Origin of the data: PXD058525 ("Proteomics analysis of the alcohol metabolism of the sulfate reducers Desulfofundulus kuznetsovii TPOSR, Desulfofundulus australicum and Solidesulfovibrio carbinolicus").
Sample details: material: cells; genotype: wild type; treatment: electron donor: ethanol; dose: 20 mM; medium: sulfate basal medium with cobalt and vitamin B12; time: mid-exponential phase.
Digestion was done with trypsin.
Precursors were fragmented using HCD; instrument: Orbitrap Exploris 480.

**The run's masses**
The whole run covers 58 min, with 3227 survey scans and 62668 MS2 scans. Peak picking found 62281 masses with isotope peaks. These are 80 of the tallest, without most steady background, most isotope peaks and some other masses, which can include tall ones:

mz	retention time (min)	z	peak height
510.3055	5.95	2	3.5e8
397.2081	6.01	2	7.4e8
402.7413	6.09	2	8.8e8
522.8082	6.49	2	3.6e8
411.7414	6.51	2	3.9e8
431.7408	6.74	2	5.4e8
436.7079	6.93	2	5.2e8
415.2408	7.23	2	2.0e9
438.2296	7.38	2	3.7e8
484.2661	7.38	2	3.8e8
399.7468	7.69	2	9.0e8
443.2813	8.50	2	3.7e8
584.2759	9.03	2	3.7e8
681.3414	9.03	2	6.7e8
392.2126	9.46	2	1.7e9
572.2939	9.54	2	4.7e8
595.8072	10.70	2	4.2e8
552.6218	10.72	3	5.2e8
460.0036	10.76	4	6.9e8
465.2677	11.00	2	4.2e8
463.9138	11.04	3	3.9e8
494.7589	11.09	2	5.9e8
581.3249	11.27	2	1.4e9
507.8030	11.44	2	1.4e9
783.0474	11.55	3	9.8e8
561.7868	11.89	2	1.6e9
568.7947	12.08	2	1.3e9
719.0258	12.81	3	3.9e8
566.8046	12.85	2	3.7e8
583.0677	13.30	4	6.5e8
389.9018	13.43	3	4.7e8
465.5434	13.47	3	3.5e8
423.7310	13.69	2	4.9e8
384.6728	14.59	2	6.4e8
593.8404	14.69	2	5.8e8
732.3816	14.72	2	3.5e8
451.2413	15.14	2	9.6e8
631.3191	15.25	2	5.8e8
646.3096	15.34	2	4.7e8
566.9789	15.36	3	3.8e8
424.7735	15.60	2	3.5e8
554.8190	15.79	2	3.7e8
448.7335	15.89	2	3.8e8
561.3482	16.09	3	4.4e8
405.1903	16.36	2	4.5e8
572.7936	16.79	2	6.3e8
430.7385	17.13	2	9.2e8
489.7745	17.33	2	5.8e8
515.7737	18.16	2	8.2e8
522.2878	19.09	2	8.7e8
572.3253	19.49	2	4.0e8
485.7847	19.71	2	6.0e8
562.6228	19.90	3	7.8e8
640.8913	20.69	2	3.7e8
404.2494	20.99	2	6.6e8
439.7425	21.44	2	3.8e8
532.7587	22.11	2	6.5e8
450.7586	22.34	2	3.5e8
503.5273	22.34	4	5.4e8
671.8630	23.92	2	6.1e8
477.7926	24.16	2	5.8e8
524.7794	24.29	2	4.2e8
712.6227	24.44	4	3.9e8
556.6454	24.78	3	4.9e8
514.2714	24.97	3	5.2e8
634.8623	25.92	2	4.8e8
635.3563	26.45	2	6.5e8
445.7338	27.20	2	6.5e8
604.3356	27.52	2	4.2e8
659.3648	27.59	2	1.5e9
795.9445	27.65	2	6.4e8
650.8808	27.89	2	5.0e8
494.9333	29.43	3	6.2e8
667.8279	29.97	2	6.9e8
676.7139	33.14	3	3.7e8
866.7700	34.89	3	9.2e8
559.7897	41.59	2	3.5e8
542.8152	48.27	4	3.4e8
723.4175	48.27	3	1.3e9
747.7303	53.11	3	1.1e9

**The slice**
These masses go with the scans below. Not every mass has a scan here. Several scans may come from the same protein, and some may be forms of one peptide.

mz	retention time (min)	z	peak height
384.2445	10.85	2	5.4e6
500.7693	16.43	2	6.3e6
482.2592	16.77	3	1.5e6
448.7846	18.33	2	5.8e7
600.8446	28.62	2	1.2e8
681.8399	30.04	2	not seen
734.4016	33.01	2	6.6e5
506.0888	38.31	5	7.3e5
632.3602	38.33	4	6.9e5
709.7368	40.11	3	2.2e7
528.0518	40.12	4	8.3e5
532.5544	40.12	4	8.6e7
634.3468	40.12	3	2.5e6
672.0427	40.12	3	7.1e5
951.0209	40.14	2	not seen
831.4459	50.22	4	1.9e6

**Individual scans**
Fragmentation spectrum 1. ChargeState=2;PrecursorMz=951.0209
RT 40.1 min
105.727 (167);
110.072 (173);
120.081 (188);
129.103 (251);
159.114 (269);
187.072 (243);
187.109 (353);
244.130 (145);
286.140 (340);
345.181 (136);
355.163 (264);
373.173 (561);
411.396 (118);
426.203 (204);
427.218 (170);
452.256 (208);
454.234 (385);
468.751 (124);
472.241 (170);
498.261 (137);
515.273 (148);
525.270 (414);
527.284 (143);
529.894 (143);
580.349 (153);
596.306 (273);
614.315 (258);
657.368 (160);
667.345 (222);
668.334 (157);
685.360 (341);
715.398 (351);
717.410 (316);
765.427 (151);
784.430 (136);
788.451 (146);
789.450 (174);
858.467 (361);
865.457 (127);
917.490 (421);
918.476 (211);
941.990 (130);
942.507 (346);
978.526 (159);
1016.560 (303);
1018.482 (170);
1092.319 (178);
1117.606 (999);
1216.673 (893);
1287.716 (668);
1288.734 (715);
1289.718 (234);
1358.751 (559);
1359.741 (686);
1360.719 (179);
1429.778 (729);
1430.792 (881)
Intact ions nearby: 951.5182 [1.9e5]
Peptide candidates:
1. SVGEVAAAVTVEAHKFSAK (99%)
Protein: Large ribosomal subunit protein uL15 (rplO, A0A4P6HP19, Solidesulfovibrio carbinolicus)
Peak annotations: 1117.606 -> y(10), 1216.673 -> y(11), 1430.792 -> y(14) M+1, 1429.778 -> y(14), 1287.716 -> y(12), 373.173 -> b(4), 1358.751 -> y(13), 917.490 -> y(8), 525.270 -> b(6)-18, 454.234 -> b(5)-18, 187.109 -> b(2), 715.398 -> y(14)^2+, 942.507 -> prec-17^2+, 685.360 -> b(8), 286.140 -> internal-VGE, 717.410 -> y(6), 1016.560 -> y(9), 596.306 -> b(7)-18, 159.114 -> a(2), 355.163 -> b(4)-18, 614.315 -> b(7), 129.103 -> y(1)-18, 187.072 -> internal-GE, 667.345 -> b(8)-18, 452.256 -> y(4), 120.081 -> imm(F), 110.072 -> imm(H), 472.241 -> b(5), 580.349 -> y(5), 788.451 -> y(7), 244.130 -> b(3), 345.181 -> a(4), 784.430 -> b(9)

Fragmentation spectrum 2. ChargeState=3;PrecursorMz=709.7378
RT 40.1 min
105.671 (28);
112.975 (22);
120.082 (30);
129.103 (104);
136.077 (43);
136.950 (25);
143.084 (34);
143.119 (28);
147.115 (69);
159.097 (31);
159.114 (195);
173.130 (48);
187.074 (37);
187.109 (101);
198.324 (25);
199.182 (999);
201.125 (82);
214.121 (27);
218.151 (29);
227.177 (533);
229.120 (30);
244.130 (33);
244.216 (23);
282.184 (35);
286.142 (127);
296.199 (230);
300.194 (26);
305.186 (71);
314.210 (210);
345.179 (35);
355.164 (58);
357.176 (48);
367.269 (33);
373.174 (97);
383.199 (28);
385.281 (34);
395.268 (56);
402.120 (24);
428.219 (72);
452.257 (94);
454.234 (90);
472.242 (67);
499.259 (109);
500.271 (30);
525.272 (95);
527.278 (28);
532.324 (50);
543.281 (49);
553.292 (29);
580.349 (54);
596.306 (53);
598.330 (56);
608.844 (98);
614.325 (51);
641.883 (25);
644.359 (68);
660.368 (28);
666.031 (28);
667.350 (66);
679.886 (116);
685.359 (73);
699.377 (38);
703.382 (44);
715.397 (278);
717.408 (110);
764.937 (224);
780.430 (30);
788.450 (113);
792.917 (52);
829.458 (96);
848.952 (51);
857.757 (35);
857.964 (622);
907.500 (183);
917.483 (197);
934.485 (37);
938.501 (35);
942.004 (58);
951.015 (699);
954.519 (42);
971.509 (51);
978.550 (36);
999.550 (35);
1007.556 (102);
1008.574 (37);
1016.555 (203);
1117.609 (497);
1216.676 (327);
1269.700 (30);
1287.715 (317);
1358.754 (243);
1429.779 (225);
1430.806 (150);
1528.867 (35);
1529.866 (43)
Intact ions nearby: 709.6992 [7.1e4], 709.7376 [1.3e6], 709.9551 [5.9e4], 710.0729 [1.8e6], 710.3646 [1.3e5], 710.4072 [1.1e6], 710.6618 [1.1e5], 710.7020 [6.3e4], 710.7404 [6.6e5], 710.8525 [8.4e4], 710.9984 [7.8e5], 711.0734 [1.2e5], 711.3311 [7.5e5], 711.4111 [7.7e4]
Against scan 1, the neutral mass is about 226.16 Da heavier. Recurring here: scan 1's y(8), y(9), y(10), y(11), y(12), y(13), y(14) and y(14)^2+.
Peptide candidates:
1. ILSVGEVAAAVTVEAHKFSAK (99%)
Protein: Large ribosomal subunit protein uL15 (rplO, A0A4P6HP19, Solidesulfovibrio carbinolicus)
Peak annotations: 199.182 -> a(2), 951.015 -> y(19)^2+, 857.964 -> y(17)^2+, 227.177 -> b(2), 1117.609 -> y(10), 1216.676 -> y(11), 1287.715 -> y(12), 715.397 -> y(14)^2+, 1358.754 -> y(13), 296.199 -> b(3)-18, 1429.779 -> y(14), 764.937 -> y(15)^2+, 314.210 -> b(3), 1016.555 -> y(9), 917.483 -> y(8), 159.114 -> internal-SV-28, 907.500 -> y(18)^2+, 286.142 -> internal-VGE, 679.886 -> y(13)^2+, 788.450 -> y(7), 717.408 -> y(6), 129.103 -> y(1)-18, 1007.556 -> y(20)^2+, 187.109 -> internal-SV, 608.844 -> y(11)^2+, 373.174 -> internal-SVGE, 829.458 -> y(16)^2+, 452.257 -> y(4), 201.125 -> y(2)-17, 305.186 -> y(3), 147.115 -> y(1), 644.359 -> y(12)^2+, 942.004 -> y(19)-18^2+, 395.268 -> b(4)-18, 580.349 -> y(5), 848.952 -> y(17)-18^2+, 1529.866 -> b(16)-18, 187.074 -> internal-GE, 1528.867 -> y(15), 282.184 -> internal-LSV-18, 143.084 -> internal-AA, 244.130 -> internal-SVG, 229.120 -> internal-EV, 1269.700 -> y(12)-18, 120.082 -> imm(F), 500.271 -> y(9)-17^2+, 218.151 -> y(2), 214.121 -> internal-AAA, 300.194 -> internal-LSV

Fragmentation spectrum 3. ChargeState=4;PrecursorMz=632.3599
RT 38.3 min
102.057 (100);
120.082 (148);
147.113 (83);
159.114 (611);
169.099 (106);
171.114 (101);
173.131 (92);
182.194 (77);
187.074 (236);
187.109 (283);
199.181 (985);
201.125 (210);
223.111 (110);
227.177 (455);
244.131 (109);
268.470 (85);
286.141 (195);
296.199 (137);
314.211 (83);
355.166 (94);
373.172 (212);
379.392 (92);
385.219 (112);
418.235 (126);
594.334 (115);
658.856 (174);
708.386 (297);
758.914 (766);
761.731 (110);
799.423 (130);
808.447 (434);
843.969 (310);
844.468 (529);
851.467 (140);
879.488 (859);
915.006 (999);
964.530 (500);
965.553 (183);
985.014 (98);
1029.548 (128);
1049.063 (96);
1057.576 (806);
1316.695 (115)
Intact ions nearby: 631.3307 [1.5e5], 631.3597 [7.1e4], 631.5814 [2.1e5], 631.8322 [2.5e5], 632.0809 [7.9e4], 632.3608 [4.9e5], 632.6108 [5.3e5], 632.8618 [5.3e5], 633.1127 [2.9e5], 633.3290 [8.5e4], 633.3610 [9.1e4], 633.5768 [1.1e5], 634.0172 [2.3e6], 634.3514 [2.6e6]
Relative to scan 2, this peptide measures about 399.22 Da heavier. Shared peaks include that scan's b(2), b(3) and y(1). Shifted by that mass, divided by the ion's charge: that scan's y(4) to 851.467 (y(8) here), y(8) to 1316.695 (y(12) here), y(11)^2+ to 808.447 (y(15)^2+ here), y(12)^2+ to 843.969 (y(16)^2+ here), y(13)^2+ to 879.488 (y(17)^2+ here).
Peptide candidates:
1. ILSVGEVAAAVTVEAHKFSAKAAEK (99%)
Protein: Large ribosomal subunit protein uL15 (rplO, A0A4P6HP19, Solidesulfovibrio carbinolicus)
Peak annotations: 915.006 -> y(18)^2+, 199.181 -> a(2), 879.488 -> y(17)^2+, 1057.576 -> y(21)^2+, 758.914 -> y(14)^2+, 159.114 -> internal-SV-28, 844.468 -> y(16)^2+ M+1, 964.530 -> y(19)^2+, 227.177 -> b(2), 808.447 -> y(15)^2+, 843.969 -> y(16)^2+, 708.386 -> y(13)^2+, 187.109 -> internal-SV, 187.074 -> internal-GE, 373.172 -> internal-SVGE, 201.125 -> internal-LS, 286.141 -> internal-VGE, 658.856 -> y(12)^2+, 120.082 -> imm(F), 851.467 -> y(8), 296.199 -> b(3)-18, 418.235 -> y(4), 594.334 -> y(11)^2+, 1316.695 -> y(12), 244.131 -> internal-SVG, 169.099 -> internal-SV-18, 171.114 -> internal-VA, 102.057 -> imm(E), 1049.063 -> y(21)-17^2+, 173.131 -> internal-LS-28, 314.211 -> b(3), 147.113 -> y(1)

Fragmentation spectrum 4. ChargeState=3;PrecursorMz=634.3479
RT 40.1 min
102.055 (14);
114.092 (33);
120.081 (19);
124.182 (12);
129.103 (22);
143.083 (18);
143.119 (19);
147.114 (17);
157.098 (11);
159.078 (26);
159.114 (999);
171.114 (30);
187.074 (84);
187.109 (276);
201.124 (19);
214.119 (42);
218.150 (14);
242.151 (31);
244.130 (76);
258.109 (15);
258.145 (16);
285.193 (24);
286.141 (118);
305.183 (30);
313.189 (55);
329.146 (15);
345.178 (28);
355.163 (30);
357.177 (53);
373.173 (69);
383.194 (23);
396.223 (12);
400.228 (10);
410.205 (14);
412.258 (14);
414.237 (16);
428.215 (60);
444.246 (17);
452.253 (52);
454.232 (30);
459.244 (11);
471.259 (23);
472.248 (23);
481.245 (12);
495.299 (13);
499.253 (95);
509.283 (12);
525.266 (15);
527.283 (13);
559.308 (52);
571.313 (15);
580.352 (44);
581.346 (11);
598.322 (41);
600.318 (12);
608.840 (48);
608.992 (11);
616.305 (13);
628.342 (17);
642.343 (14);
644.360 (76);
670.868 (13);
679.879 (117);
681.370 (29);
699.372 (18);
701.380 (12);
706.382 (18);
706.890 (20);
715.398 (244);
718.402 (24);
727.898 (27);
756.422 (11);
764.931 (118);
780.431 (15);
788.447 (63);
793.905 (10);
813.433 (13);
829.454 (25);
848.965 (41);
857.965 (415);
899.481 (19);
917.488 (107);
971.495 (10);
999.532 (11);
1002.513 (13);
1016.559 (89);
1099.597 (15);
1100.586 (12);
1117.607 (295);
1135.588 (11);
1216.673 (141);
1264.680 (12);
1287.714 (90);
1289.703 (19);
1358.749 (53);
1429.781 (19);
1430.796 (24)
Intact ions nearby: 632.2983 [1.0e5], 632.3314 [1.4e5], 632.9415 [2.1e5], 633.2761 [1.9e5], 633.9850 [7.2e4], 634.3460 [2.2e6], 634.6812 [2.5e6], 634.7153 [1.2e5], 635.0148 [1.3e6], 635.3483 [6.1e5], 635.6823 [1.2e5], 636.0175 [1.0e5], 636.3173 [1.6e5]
Same neutral mass as scan 1, in a different charge state and at about the same time. The peaks in common include scan 1's y(8), y(9), y(10), y(11), y(12), y(13), y(14) and y(14)^2+.
Peptide candidates:
1. SVGEVAAAVTVEAHKFSAK (99%)
Protein: Large ribosomal subunit protein uL15 (rplO, A0A4P6HP19, Solidesulfovibrio carbinolicus)
Peak annotations: 159.114 -> a(2), 857.965 -> y(17)^2+, 1117.607 -> y(10), 187.109 -> b(2), 715.398 -> y(14)^2+, 1216.673 -> y(11), 764.931 -> y(15)^2+, 286.141 -> internal-VGE, 679.879 -> y(13)^2+, 917.488 -> y(8), 1287.714 -> y(12), 1016.559 -> y(9), 187.074 -> internal-GE, 244.130 -> b(3), 644.360 -> y(12)^2+, 373.173 -> b(4), 788.447 -> y(7), 313.189 -> internal-VAAA, 1358.749 -> y(13), 357.177 -> internal-GEVA, 452.253 -> y(4), 559.308 -> y(10)^2+, 608.840 -> y(11)^2+, 580.352 -> y(5), 214.119 -> internal-AAA, 848.965 -> y(17)-18^2+, 242.151 -> internal-VAA, 171.114 -> internal-VA, 454.232 -> b(5)-18, 355.163 -> b(4)-18, 305.183 -> y(3), 345.178 -> a(4), 159.078 -> internal-SA, 829.454 -> y(16)^2+, 1430.796 -> y(14) M+1, 472.248 -> b(5), 129.103 -> y(1)-18, 706.890 -> y(14)-17^2+, 120.081 -> imm(F), 143.119 -> internal-VA-28, 1429.781 -> y(14), 201.124 -> y(2)-17, 899.481 -> y(8)-18, 143.083 -> internal-AA, 628.342 -> prec-18^3+, 147.114 -> y(1), 444.246 -> a(5), 525.266 -> b(6)-18, 1099.597 -> y(10)-18, 218.150 -> y(2), 102.055 -> imm(E), 670.868 -> y(13)-18^2+, 1100.586 -> y(10)-17, 157.098 -> internal-VG, 459.244 -> y(8)^2+, 756.422 -> y(15)-17^2+, 999.532 -> y(9)-17

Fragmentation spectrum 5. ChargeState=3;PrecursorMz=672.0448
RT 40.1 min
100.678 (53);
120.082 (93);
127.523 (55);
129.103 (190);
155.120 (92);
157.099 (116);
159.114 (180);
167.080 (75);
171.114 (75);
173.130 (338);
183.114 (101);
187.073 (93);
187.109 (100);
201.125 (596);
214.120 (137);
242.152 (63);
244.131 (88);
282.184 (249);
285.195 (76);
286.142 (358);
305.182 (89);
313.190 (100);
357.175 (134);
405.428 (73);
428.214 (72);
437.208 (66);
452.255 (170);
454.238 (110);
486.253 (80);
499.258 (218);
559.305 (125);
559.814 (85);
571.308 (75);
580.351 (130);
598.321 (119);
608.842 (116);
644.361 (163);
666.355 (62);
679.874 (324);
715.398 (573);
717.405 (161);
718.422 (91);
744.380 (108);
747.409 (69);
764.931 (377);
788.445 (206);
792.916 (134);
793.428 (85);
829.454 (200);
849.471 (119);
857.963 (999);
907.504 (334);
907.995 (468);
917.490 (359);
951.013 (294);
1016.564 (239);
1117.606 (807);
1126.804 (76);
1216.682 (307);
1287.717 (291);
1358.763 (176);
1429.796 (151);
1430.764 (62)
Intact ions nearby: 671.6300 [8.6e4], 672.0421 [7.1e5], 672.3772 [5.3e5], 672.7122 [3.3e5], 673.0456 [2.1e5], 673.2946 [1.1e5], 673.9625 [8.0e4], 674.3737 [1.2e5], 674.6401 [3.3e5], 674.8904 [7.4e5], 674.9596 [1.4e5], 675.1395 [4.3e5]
Compared with scan 2, the neutral mass is about 113.08 Da lighter. The two peak together, so the shorter may have broken off the longer in the ion source. Recurring here: scan 2's y(13)^2+, y(14), y(14)^2+, y(15)^2+, y(16)^2+, y(17)^2+, y(18)^2+ and y(19)^2+. Moved by the same mass: scan 2's b(3) to 201.125 (b(2) here).
Peptide candidates:
1. LSVGEVAAAVTVEAHKFSAK (99%)
Protein: Large ribosomal subunit protein uL15 (rplO, A0A4P6HP19, Solidesulfovibrio carbinolicus)
Peak annotations: 857.963 -> y(17)^2+, 1117.606 -> y(10), 201.125 -> b(2), 715.398 -> y(14)^2+, 764.931 -> y(15)^2+, 917.490 -> y(8), 286.142 -> internal-VGE, 173.130 -> a(2), 907.504 -> y(18)^2+, 679.874 -> y(13)^2+, 1216.682 -> y(11), 951.013 -> y(19)^2+, 1287.717 -> y(12), 282.184 -> b(3)-18, 1016.564 -> y(9), 788.445 -> y(7), 829.454 -> y(16)^2+, 129.103 -> y(1)-18, 159.114 -> internal-SV-28, 1358.763 -> y(13), 452.255 -> y(4), 644.361 -> y(12)^2+, 717.405 -> y(6), 1429.796 -> y(14), 214.120 -> internal-AAA, 580.351 -> y(5), 559.305 -> y(10)^2+, 608.842 -> y(11)^2+, 157.099 -> internal-VG, 183.114 -> b(2)-18, 313.190 -> internal-VAAA, 187.109 -> internal-SV, 120.082 -> imm(F), 187.073 -> internal-GE, 305.182 -> y(3), 244.131 -> internal-SVG, 486.253 -> b(5), 171.114 -> internal-VA, 242.152 -> internal-VAA, 666.355 -> prec-17^3+

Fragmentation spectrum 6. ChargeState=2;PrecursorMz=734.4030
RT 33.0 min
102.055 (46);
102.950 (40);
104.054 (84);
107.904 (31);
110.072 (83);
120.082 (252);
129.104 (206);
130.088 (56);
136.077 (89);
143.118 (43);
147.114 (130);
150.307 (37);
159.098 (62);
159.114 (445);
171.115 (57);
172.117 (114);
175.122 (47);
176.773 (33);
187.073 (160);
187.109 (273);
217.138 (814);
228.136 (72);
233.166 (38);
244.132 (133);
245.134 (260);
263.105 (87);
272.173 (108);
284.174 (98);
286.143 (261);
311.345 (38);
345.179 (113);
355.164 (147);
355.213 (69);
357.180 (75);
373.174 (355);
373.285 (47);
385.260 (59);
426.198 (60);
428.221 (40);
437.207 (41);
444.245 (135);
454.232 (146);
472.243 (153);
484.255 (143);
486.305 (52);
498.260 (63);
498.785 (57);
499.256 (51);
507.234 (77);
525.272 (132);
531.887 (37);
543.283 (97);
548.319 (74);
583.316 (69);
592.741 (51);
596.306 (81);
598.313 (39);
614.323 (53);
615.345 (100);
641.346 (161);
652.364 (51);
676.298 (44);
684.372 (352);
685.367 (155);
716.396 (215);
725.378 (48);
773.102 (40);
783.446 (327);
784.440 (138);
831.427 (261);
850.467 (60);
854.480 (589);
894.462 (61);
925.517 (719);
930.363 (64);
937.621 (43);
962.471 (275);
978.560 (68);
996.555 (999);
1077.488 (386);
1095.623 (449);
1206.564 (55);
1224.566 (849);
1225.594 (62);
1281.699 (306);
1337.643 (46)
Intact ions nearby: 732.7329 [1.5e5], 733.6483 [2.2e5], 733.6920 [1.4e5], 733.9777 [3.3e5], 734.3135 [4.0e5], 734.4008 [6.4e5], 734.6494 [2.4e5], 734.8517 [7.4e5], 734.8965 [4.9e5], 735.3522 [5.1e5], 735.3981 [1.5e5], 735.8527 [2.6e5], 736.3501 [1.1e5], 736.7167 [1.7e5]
Compared with scan 4, this peptide measures about 433.23 Da lighter. The peaks in common include scan 4's b(2), b(3), b(4), b(5) and y(1). Shifted by that mass: scan 4's y(7) to 355.213 (y(3) here), y(8) to 484.255 (y(4) here), y(9) to 583.316 (y(5) here), y(10) to 684.372 (y(6) here), y(11) to 783.446 (y(7) here).
Peptide candidates:
1. SVGEVAAAVTVEAHK (90%)
Protein: Large ribosomal subunit protein uL15 (rplO, A0A4P6HP19, Solidesulfovibrio carbinolicus)
Peak annotations: 996.555 -> y(10), 925.517 -> y(9), 854.480 -> y(8), 1095.623 -> y(11), 159.114 -> a(2), 373.174 -> b(4), 684.372 -> y(6), 783.446 -> y(7), 1281.699 -> y(13), 187.109 -> b(2), 286.143 -> internal-VGE, 129.104 -> y(1)-18, 641.346 -> y(13)^2+, 187.073 -> internal-GE, 685.367 -> b(8), 472.243 -> b(5), 355.164 -> b(4)-18, 454.232 -> b(5)-18, 484.255 -> y(4), 244.132 -> b(3), 525.272 -> b(6)-18, 147.114 -> y(1), 345.179 -> a(4), 284.174 -> y(2), 543.283 -> b(6), 110.072 -> imm(H), 596.306 -> b(7)-18, 357.180 -> internal-GEVA, 548.319 -> y(11)^2+, 355.213 -> y(3), 583.316 -> y(5), 171.115 -> internal-VA, 498.785 -> y(10)^2+, 130.088 -> y(1)-17, 614.323 -> b(7), 102.055 -> imm(E), 143.118 -> internal-VA-28

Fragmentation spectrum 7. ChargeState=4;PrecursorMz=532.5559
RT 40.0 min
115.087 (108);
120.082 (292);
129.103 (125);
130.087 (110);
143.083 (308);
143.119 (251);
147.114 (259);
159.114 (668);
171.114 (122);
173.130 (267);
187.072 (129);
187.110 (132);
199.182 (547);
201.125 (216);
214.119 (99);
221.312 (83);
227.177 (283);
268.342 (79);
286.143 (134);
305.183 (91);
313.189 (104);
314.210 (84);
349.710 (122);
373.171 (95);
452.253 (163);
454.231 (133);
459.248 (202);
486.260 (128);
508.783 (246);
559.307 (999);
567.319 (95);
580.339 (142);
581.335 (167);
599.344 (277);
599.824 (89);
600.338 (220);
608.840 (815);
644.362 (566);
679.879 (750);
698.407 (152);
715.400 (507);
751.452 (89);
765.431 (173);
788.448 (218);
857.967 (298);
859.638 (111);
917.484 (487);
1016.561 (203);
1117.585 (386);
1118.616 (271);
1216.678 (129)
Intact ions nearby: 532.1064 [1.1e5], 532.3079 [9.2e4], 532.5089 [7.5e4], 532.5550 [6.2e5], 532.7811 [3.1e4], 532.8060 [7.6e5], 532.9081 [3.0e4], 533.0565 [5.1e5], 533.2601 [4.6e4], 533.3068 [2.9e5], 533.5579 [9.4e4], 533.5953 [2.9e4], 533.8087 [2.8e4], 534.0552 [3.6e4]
Same neutral mass as scan 2, in a different charge state and at about the same time. Shared peaks include that scan's y(8), y(9), y(11), y(11)^2+, y(12)^2+, y(13)^2+, y(14)^2+ and y(17)^2+.
Peptide candidates:
1. ILSVGEVAAAVTVEAHKFSAK (99%)
Protein: Large ribosomal subunit protein uL15 (rplO, A0A4P6HP19, Solidesulfovibrio carbinolicus)
Peak annotations: 559.307 -> y(10)^2+, 608.840 -> y(11)^2+, 679.879 -> y(13)^2+, 159.114 -> internal-SV-28, 644.362 -> y(12)^2+, 199.182 -> a(2), 715.400 -> y(14)^2+, 917.484 -> y(8), 143.083 -> internal-AA, 857.967 -> y(17)^2+, 120.082 -> imm(F), 227.177 -> b(2), 599.344 -> b(6), 147.114 -> y(1), 143.119 -> internal-VA-28, 508.783 -> y(9)^2+, 788.448 -> y(7), 201.125 -> y(2)-17, 1016.561 -> y(9), 459.248 -> y(8)^2+, 765.431 -> b(16)-18^2+, 581.335 -> b(6)-18, 452.253 -> y(4), 698.407 -> b(7), 286.143 -> internal-VGE, 187.110 -> internal-SV, 187.072 -> internal-GE, 1216.678 -> y(11), 129.103 -> y(1)-18, 171.114 -> internal-VA, 130.087 -> y(1)-17, 115.087 -> internal-AA-28, 313.189 -> internal-VAAA, 214.119 -> internal-AAA, 305.183 -> y(3), 314.210 -> b(3)

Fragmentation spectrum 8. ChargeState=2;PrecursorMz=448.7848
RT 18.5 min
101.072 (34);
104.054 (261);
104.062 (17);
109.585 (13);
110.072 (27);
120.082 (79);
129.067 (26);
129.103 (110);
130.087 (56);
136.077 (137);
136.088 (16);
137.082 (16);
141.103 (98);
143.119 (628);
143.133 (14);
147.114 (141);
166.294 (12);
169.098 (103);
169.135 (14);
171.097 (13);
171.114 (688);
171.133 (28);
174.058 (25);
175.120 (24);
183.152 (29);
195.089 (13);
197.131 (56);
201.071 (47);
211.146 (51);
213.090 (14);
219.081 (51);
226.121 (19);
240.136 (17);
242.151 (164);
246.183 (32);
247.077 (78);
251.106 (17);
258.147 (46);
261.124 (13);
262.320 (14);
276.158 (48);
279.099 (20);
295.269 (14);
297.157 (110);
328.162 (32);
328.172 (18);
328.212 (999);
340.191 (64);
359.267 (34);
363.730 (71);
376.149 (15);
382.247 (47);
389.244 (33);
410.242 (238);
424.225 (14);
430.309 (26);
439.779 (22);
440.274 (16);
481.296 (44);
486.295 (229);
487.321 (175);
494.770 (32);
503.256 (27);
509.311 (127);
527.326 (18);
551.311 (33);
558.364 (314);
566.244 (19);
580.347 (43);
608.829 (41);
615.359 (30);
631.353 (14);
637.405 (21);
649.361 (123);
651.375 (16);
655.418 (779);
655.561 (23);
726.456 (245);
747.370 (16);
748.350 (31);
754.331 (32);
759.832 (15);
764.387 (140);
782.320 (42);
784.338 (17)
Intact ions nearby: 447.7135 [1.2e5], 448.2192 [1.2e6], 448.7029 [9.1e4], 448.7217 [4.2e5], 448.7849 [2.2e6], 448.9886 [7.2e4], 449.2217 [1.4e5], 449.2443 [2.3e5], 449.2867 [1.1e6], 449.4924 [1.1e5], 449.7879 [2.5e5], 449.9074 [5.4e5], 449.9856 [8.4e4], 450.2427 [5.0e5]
Peptide candidates:
1. GLAPAGALVK (99%)
Protein: Large ribosomal subunit protein uL15 (rplO, A0A4P6HP19, Solidesulfovibrio carbinolicus)
Peak annotations: 328.212 -> y(7)^2+, 655.418 -> y(7), 171.114 -> b(2), 143.119 -> a(2), 558.364 -> y(6), 726.456 -> y(8), 410.242 -> b(5), 242.151 -> b(3), 147.114 -> y(1), 509.311 -> internal-PAGALV, 297.157 -> internal-APAG, 129.103 -> y(1)-18, 169.098 -> internal-AP, 141.103 -> internal-AP-28, 363.730 -> y(8)^2+, 130.087 -> y(1)-17, 382.247 -> a(5), 359.267 -> y(3), 101.072 -> internal-AG-28, 246.183 -> y(2), 129.067 -> internal-AG, 430.309 -> y(4), 439.779 -> prec-18^2+, 226.121 -> internal-PAG, 240.136 -> internal-APA, 440.274 -> prec-17^2+
Probable second peptide in the scan: MDYPLEK (2+), giving 247.077 -> b(2), 276.158 -> y(2), 389.244 -> y(3), 486.295 -> y(4), 649.361 -> y(5), 764.387 -> y(6)

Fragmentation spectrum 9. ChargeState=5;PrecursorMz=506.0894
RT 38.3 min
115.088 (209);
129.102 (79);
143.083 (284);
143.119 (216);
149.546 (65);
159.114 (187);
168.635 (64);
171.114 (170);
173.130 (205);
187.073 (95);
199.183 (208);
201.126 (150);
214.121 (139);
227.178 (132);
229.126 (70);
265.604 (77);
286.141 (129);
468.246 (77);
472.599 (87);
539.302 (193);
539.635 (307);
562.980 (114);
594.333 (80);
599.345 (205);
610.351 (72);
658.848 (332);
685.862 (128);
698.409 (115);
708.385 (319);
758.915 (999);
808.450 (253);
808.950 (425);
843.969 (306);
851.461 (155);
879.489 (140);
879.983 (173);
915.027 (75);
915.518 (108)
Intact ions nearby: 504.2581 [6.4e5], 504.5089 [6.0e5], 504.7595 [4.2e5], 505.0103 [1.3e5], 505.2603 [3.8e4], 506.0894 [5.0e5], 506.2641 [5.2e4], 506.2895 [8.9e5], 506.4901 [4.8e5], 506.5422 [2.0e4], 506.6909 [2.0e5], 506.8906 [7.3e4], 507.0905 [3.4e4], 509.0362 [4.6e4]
Same neutral mass as scan 3, at another charge and at about the same time. Recurring here: scan 3's y(8), y(11)^2+, y(12)^2+, y(13)^2+, y(14)^2+, y(15)^2+, y(16)^2+ and y(17)^2+.
Peptide candidates:
1. ILSVGEVAAAVTVEAHKFSAKAAEK (90%)
Protein: Large ribosomal subunit protein uL15 (rplO, A0A4P6HP19, Solidesulfovibrio carbinolicus)
Peak annotations: 758.915 -> y(14)^2+, 808.950 -> y(15)^2+ M+1, 658.848 -> y(12)^2+, 708.385 -> y(13)^2+, 539.635 -> y(15)^3+ M+1, 843.969 -> y(16)^2+, 143.083 -> internal-AA, 808.450 -> y(15)^2+, 143.119 -> internal-VA-28, 115.088 -> internal-AA-28, 199.183 -> a(2), 599.345 -> b(6), 173.130 -> internal-LS-28, 539.302 -> y(15)^3+, 879.983 -> y(17)^2+ M+1, 171.114 -> internal-VA, 851.461 -> y(8), 201.126 -> internal-LS, 879.489 -> y(17)^2+, 214.121 -> internal-AAA, 227.178 -> b(2), 286.141 -> internal-VGE, 698.409 -> b(7), 562.980 -> y(16)^3+, 187.073 -> internal-GE, 472.599 -> y(13)^3+, 594.333 -> y(11)^2+, 129.102 -> y(1)-18

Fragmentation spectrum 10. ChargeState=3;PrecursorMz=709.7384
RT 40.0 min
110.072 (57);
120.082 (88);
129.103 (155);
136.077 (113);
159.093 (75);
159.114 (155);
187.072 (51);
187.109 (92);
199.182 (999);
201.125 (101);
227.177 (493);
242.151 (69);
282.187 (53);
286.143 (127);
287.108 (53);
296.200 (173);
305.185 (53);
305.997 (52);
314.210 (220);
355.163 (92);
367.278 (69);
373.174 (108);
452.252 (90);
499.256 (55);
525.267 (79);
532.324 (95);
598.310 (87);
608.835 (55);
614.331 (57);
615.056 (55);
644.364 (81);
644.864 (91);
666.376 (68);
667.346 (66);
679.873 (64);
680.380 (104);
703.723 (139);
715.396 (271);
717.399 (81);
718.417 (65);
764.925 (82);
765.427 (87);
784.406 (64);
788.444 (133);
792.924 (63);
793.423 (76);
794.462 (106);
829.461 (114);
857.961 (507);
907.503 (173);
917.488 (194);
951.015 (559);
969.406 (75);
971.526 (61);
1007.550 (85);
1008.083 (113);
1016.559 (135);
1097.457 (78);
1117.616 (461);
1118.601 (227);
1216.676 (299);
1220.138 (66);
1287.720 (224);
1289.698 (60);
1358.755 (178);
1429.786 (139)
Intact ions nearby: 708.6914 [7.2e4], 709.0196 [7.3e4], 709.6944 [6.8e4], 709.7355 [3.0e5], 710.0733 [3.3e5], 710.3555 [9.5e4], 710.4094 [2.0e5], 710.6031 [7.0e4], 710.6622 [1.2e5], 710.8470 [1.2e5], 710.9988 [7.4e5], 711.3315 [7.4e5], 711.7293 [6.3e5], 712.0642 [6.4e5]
Same neutral mass as scan 7, in a different charge state and at about the same time. Shared peaks include scan 7's y(8), y(9), y(11), y(11)^2+, y(12)^2+, y(13)^2+, y(14)^2+ and y(17)^2+.
Peptide candidates:
1. ILSVGEVAAAVTVEAHKFSAK (99%)
Protein: Large ribosomal subunit protein uL15 (rplO, A0A4P6HP19, Solidesulfovibrio carbinolicus)
Peak annotations: 199.182 -> a(2), 951.015 -> y(19)^2+, 857.961 -> y(17)^2+, 227.177 -> b(2), 1117.616 -> y(10), 1216.676 -> y(11), 715.396 -> y(14)^2+, 1287.720 -> y(12), 314.210 -> b(3), 917.488 -> y(8), 1358.755 -> y(13), 296.200 -> b(3)-18, 907.503 -> y(18)^2+, 129.103 -> y(1)-18, 159.114 -> internal-SV-28, 703.723 -> prec-18^3+, 1429.786 -> y(14), 1016.559 -> y(9), 788.444 -> y(7), 286.143 -> internal-VGE, 829.461 -> y(16)^2+, 373.174 -> internal-SVGE, 680.380 -> y(13)^2+ M+1, 201.125 -> y(2)-17, 187.109 -> internal-SV, 644.864 -> y(12)^2+ M+1, 452.252 -> y(4), 120.082 -> imm(F), 765.427 -> b(16)-18^2+, 1007.550 -> y(20)^2+, 764.925 -> y(15)^2+, 644.364 -> y(12)^2+, 717.399 -> y(6), 242.151 -> internal-VAA, 679.873 -> y(13)^2+, 110.072 -> imm(H), 608.835 -> y(11)^2+, 305.185 -> y(3), 187.072 -> internal-GE

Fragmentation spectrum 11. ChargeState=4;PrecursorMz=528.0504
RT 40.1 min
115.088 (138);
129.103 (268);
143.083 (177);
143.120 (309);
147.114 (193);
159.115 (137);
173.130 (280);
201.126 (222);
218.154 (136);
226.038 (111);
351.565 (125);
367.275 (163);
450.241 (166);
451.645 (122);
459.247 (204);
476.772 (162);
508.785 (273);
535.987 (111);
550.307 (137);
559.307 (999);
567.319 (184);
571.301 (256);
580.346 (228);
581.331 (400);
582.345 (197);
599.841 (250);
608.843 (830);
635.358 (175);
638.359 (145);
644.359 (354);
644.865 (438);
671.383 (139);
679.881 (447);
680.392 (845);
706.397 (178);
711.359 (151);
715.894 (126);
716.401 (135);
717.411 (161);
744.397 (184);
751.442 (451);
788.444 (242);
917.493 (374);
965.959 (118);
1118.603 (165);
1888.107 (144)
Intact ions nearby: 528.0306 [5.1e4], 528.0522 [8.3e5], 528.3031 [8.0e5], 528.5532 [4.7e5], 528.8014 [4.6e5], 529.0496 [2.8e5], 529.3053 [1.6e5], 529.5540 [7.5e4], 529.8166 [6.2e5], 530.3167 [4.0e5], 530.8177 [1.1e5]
Peptide candidates:
1. ILS[-18.0106]VGEVAAAVTVEAHKFSAK (50%)
2. ILSVGE[-18.0106]VAAAVTVEAHKFSAK (30%)
Protein: Large ribosomal subunit protein uL15 (rplO, A0A4P6HP19, Solidesulfovibrio carbinolicus), if the peptide is right
Peak annotations (first sequence): 559.307 -> y(10)^2+, 680.392 -> b(7), 608.843 -> y(11)^2+, 751.442 -> b(8), 679.881 -> y(13)^2+, 644.865 -> y(12)^2+ M+1, 581.331 -> b(6), 917.493 -> y(8), 644.359 -> y(12)^2+, 508.785 -> y(9)^2+, 129.103 -> y(1)-18, 599.841 -> y(11)-18^2+, 788.444 -> y(7), 580.346 -> y(5), 201.126 -> y(2)-17, 459.247 -> y(8)^2+, 147.114 -> y(1), 706.397 -> y(14)-18^2+, 143.083 -> internal-AA, 635.358 -> y(12)-18^2+, 450.241 -> y(8)-18^2+, 717.411 -> y(6), 115.088 -> internal-AA-28, 550.307 -> y(10)-18^2+, 218.154 -> y(2)

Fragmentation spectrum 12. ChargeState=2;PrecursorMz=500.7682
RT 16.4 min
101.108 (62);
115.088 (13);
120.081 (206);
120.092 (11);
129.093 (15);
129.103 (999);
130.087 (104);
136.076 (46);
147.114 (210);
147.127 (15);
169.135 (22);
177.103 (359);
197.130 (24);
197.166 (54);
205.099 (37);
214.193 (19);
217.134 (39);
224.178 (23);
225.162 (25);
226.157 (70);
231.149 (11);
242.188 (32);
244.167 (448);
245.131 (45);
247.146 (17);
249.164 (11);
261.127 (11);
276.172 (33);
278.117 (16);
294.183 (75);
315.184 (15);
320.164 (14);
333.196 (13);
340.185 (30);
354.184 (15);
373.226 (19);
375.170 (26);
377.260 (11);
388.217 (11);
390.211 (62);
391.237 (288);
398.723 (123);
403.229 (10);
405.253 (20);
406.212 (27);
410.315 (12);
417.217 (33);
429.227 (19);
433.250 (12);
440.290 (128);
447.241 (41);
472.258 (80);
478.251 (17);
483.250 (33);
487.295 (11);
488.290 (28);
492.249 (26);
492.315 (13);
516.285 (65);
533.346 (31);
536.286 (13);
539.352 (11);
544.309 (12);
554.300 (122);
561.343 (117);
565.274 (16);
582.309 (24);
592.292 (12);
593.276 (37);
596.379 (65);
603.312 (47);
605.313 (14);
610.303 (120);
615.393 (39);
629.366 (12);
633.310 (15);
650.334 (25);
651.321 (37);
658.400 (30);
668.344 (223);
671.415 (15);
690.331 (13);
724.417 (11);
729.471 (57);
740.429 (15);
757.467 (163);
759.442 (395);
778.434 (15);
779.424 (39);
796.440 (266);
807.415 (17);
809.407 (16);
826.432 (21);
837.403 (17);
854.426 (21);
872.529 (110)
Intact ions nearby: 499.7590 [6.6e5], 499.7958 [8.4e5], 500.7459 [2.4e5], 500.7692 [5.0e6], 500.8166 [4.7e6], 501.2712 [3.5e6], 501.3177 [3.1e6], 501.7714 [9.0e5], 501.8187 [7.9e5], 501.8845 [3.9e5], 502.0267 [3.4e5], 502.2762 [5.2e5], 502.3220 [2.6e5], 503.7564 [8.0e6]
Peptide candidates:
1. GFKNYPFK (99%)
Protein: Large ribosomal subunit protein uL15 (rplO, A0A4P6HP19, Solidesulfovibrio carbinolicus)
Peak annotations: 129.103 -> y(1)-18, 177.103 -> a(2), 391.237 -> y(3), 796.440 -> y(6), 668.344 -> y(5), 147.114 -> y(1), 120.081 -> imm(F), 398.723 -> y(6)^2+, 554.300 -> y(4), 610.303 -> b(5), 130.087 -> y(1)-17, 472.258 -> y(7)^2+, 294.183 -> y(2), 101.108 -> imm(K), 390.211 -> y(6)-17^2+, 136.076 -> imm(Y), 245.131 -> internal-PF, 447.241 -> b(4), 217.134 -> internal-PF-28, 593.276 -> b(5)-17, 651.321 -> y(5)-17, 205.099 -> b(2), 276.172 -> y(2)-18, 406.212 -> internal-KNY, 375.170 -> internal-NYP, 582.309 -> a(5), 826.432 -> a(7), 854.426 -> b(7), 429.227 -> b(4)-18, 373.226 -> y(3)-18, 837.403 -> b(7)-17, 278.117 -> internal-NY, 315.184 -> b(3)-18, 354.184 -> b(6)^2+, 690.331 -> b(6)-17, 536.286 -> y(4)-18, 333.196 -> b(3), 592.292 -> b(5)-18, 261.127 -> internal-YP
Probable second peptide in the scan: KIYGVPVPK (2+), giving 242.188 -> b(2), 244.167 -> y(2), 405.253 -> b(3), 440.290 -> y(4), 561.343 -> b(5), 596.379 -> y(6), 658.400 -> b(6), 757.467 -> b(7), 759.442 -> y(7), 872.529 -> y(8)

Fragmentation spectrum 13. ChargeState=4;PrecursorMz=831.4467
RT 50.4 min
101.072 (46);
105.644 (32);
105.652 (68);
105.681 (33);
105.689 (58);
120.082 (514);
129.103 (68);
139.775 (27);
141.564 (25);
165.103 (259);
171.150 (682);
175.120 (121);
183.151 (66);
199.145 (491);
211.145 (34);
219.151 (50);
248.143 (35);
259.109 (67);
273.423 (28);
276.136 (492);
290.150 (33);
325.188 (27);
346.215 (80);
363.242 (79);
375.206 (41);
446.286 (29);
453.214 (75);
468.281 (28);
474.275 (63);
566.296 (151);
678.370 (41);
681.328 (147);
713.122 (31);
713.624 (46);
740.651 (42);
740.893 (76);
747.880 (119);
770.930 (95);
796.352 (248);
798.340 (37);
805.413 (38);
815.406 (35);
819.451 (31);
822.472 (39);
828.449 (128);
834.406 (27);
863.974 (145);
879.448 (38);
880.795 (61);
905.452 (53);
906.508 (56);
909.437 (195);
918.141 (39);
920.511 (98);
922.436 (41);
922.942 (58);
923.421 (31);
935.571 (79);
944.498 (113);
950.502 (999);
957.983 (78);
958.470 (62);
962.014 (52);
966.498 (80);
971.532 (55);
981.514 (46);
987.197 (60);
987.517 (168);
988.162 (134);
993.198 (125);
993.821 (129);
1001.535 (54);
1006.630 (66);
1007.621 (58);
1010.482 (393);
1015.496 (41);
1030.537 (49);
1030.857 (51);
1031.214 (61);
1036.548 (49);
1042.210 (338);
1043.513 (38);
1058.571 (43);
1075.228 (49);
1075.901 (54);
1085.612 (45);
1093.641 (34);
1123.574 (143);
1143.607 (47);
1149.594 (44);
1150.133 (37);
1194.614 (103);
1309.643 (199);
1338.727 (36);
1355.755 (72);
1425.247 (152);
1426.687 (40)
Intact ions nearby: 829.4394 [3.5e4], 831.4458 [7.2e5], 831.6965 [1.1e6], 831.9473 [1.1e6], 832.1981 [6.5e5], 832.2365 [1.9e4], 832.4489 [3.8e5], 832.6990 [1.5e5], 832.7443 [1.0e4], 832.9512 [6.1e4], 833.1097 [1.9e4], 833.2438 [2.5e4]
Peptide candidates:
1. VVFQPINLDRLLASFDGKDAITLDDIYDR (99%)
Protein: Large ribosomal subunit protein uL15 (rplO, A0A4P6HP19, Solidesulfovibrio carbinolicus)
Peak annotations: 950.502 -> y(25)^3+, 171.150 -> a(2), 120.082 -> imm(F), 276.136 -> internal-FQ, 199.145 -> b(2), 1010.482 -> y(8), 1042.210 -> y(27)^3+, 796.352 -> y(6), 1309.643 -> y(11), 909.437 -> y(7), 1425.247 -> y(25)^2+, 566.296 -> y(4), 681.328 -> y(5), 1123.574 -> y(9), 993.198 -> y(26)^3+, 175.120 -> y(1), 747.880 -> y(13)^2+, 1194.614 -> y(10), 346.215 -> b(3), 453.214 -> y(3), 183.151 -> internal-PI-28, 474.275 -> b(4), 922.942 -> y(16)^2+ M+1, 906.508 -> b(16)-17^2+, 1075.228 -> y(28)^3+, 101.072 -> imm(Q), 375.206 -> internal-VFQ, 922.436 -> y(16)^2+, 918.141 -> y(24)^3+, 248.143 -> internal-FQ-28, 211.145 -> internal-PI, 290.150 -> y(2), 325.188 -> internal-PIN

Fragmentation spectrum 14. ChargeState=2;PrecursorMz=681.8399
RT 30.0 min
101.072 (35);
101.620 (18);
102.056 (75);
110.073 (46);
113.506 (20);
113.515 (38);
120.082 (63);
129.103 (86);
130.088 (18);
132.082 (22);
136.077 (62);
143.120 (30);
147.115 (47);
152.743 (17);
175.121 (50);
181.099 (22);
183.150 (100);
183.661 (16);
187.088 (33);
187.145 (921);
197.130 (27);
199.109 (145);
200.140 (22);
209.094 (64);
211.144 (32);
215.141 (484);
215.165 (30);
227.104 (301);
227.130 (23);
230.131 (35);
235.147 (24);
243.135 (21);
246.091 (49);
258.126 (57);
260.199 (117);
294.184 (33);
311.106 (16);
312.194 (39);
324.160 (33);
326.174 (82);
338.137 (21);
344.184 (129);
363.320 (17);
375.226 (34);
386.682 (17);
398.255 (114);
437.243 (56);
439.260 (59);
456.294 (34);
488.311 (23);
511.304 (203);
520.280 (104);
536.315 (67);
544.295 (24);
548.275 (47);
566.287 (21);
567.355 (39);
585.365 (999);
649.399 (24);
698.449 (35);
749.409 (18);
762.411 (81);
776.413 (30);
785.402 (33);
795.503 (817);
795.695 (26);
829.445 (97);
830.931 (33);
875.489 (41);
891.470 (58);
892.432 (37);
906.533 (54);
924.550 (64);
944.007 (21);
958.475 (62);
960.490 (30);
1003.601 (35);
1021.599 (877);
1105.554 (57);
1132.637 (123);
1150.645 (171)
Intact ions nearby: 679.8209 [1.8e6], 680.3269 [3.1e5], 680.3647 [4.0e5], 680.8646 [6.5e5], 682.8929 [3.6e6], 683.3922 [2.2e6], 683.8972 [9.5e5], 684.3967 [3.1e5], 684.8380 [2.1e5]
Peptide candidates:
1. AWFEGGQMPIAR (90%)
Protein: Large ribosomal subunit protein uL15 (rplO, A0A4P6HP19, Solidesulfovibrio carbinolicus)
Peak annotations: 829.445 -> y(8), 102.056 -> imm(E), 120.082 -> imm(F), 958.475 -> y(9), 1105.554 -> y(10), 258.126 -> b(2), 175.121 -> y(1), 230.131 -> a(2), 101.072 -> imm(Q), 456.294 -> y(4)

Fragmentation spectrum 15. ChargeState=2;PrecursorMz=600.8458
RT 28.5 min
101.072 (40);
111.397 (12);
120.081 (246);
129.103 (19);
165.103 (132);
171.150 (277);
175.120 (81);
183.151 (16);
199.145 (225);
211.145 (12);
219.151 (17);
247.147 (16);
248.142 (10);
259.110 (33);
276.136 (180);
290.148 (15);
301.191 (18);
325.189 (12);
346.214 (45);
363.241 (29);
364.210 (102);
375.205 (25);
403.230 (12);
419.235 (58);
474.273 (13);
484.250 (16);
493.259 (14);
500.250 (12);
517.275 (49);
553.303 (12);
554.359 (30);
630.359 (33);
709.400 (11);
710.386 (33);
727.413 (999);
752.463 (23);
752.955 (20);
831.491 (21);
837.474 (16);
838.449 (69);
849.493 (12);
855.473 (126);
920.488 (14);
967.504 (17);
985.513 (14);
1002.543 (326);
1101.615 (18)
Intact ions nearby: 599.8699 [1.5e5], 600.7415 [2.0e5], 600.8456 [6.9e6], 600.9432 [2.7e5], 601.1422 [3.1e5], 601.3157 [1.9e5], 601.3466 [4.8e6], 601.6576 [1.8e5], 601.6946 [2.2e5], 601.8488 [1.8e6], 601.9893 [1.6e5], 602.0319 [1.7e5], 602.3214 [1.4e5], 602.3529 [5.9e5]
Against scan 13, the neutral mass is about 2122.08 Da lighter. Shared peaks include scan 13's b(2), b(3), b(4), y(1) and y(2). Moved by the same mass, divided by the ion's charge: that scan's y(25)^2+ to 364.210 (y(6)^2+ here).
Peptide candidates:
1. VVFQPINLDR (99%)
Protein: Large ribosomal subunit protein uL15 (rplO, A0A4P6HP19, Solidesulfovibrio carbinolicus)
Peak annotations: 727.413 -> y(6), 1002.543 -> y(8), 171.150 -> a(2), 120.081 -> imm(F), 199.145 -> b(2), 276.136 -> internal-FQ, 855.473 -> y(7), 364.210 -> y(6)^2+, 175.120 -> y(1), 838.449 -> y(7)-17, 419.235 -> y(7)-18^2+, 517.275 -> y(4), 346.214 -> b(3), 101.072 -> imm(Q), 710.386 -> y(6)-17, 630.359 -> y(5), 375.205 -> internal-VFQ, 1101.615 -> y(9), 219.151 -> internal-VF-28, 247.147 -> internal-VF, 183.151 -> internal-PI-28, 290.148 -> y(2), 493.259 -> y(8)-17^2+, 985.513 -> y(8)-17, 474.273 -> b(4), 403.230 -> y(3), 500.250 -> y(4)-17, 325.189 -> internal-PIN, 211.145 -> internal-PI, 553.303 -> internal-PINLD, 709.400 -> y(6)-18, 248.142 -> internal-FQ-28

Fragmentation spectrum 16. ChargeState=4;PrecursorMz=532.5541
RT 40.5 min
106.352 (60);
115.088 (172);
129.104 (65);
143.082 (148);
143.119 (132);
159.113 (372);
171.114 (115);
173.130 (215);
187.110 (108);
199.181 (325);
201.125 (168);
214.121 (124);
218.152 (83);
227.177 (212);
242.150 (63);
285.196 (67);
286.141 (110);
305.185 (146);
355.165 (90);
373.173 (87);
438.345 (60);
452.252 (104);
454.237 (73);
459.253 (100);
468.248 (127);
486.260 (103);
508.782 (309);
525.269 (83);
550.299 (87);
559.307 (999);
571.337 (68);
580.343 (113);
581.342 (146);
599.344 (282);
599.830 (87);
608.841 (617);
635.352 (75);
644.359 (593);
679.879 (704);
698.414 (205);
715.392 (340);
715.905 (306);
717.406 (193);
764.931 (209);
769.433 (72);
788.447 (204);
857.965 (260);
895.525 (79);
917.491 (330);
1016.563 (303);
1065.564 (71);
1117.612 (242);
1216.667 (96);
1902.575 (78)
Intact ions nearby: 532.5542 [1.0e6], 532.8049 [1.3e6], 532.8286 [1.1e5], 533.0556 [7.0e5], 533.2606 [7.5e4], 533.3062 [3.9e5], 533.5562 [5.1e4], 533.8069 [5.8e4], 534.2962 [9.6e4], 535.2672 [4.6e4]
Same neutral mass as scan 2, in a different charge state and at about the same time. Shared peaks include that scan's y(10), y(11), y(11)^2+, y(12)^2+, y(13)^2+, y(14)^2+, y(15)^2+ and y(17)^2+.
Peptide candidates:
1. ILSVGEVAAAVTVEAHKFSAK (99%)
Protein: Large ribosomal subunit protein uL15 (rplO, A0A4P6HP19, Solidesulfovibrio carbinolicus)
Peak annotations: 559.307 -> y(10)^2+, 679.879 -> y(13)^2+, 608.841 -> y(11)^2+, 644.359 -> y(12)^2+, 159.113 -> internal-SV-28, 715.392 -> y(14)^2+, 917.491 -> y(8), 199.181 -> a(2), 508.782 -> y(9)^2+, 1016.563 -> y(9), 599.344 -> b(6), 857.965 -> y(17)^2+, 1117.612 -> y(10), 227.177 -> b(2), 764.931 -> y(15)^2+, 698.414 -> b(7), 788.447 -> y(7), 717.406 -> y(6), 115.088 -> internal-AA-28, 201.125 -> y(2)-17, 143.082 -> internal-AA, 305.185 -> y(3), 143.119 -> internal-VA-28, 214.121 -> internal-AAA, 171.114 -> internal-VA, 580.343 -> y(5), 286.141 -> internal-VGE, 187.110 -> internal-SV, 452.252 -> y(4), 459.253 -> y(8)^2+, 1216.667 -> y(11), 550.299 -> y(10)-18^2+, 373.173 -> internal-SVGE, 599.830 -> y(11)-18^2+, 218.152 -> y(2), 635.352 -> y(12)-18^2+, 129.104 -> y(1)-18, 242.150 -> internal-VAA

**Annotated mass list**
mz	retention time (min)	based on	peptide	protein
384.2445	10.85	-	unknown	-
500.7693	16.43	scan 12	GFKNYPFK	rplO
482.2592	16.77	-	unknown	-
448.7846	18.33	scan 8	GLAPAGALVK	rplO
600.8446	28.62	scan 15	VVFQPINLDR	rplO
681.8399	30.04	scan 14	AWFEGGQMPIAR	rplO
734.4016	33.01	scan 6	SVGEVAAAVTVEAHK	rplO
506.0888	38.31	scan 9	ILSVGEVAAAVTVEAHKFSAKAAEK	rplO
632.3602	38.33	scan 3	ILSVGEVAAAVTVEAHKFSAKAAEK	rplO
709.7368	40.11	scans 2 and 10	ILSVGEVAAAVTVEAHKFSAK	rplO
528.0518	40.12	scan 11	ILS[-18.0106]VGEVAAAVTVEAHKFSAK (only a guess)	rplO, if the peptide is right
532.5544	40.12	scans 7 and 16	ILSVGEVAAAVTVEAHKFSAK	rplO
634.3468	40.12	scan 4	SVGEVAAAVTVEAHKFSAK	rplO
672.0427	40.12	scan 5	LSVGEVAAAVTVEAHKFSAK	rplO
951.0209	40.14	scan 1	SVGEVAAAVTVEAHKFSAK	rplO
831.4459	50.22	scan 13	VVFQPINLDRLLASFDGKDAITLDDIYDR	rplO

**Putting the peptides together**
- Scans 1, 2, 3, 4, 5, 6, 7, 8, 9, 10, 12, 13, 14, 15 and 16: 10 peptides of Large ribosomal subunit protein uL15 (rplO, A0A4P6HP19, Solidesulfovibrio carbinolicus). These scans cover residues 48-59 and 65-136 of its 159 residues. Scan 11 may belong here too.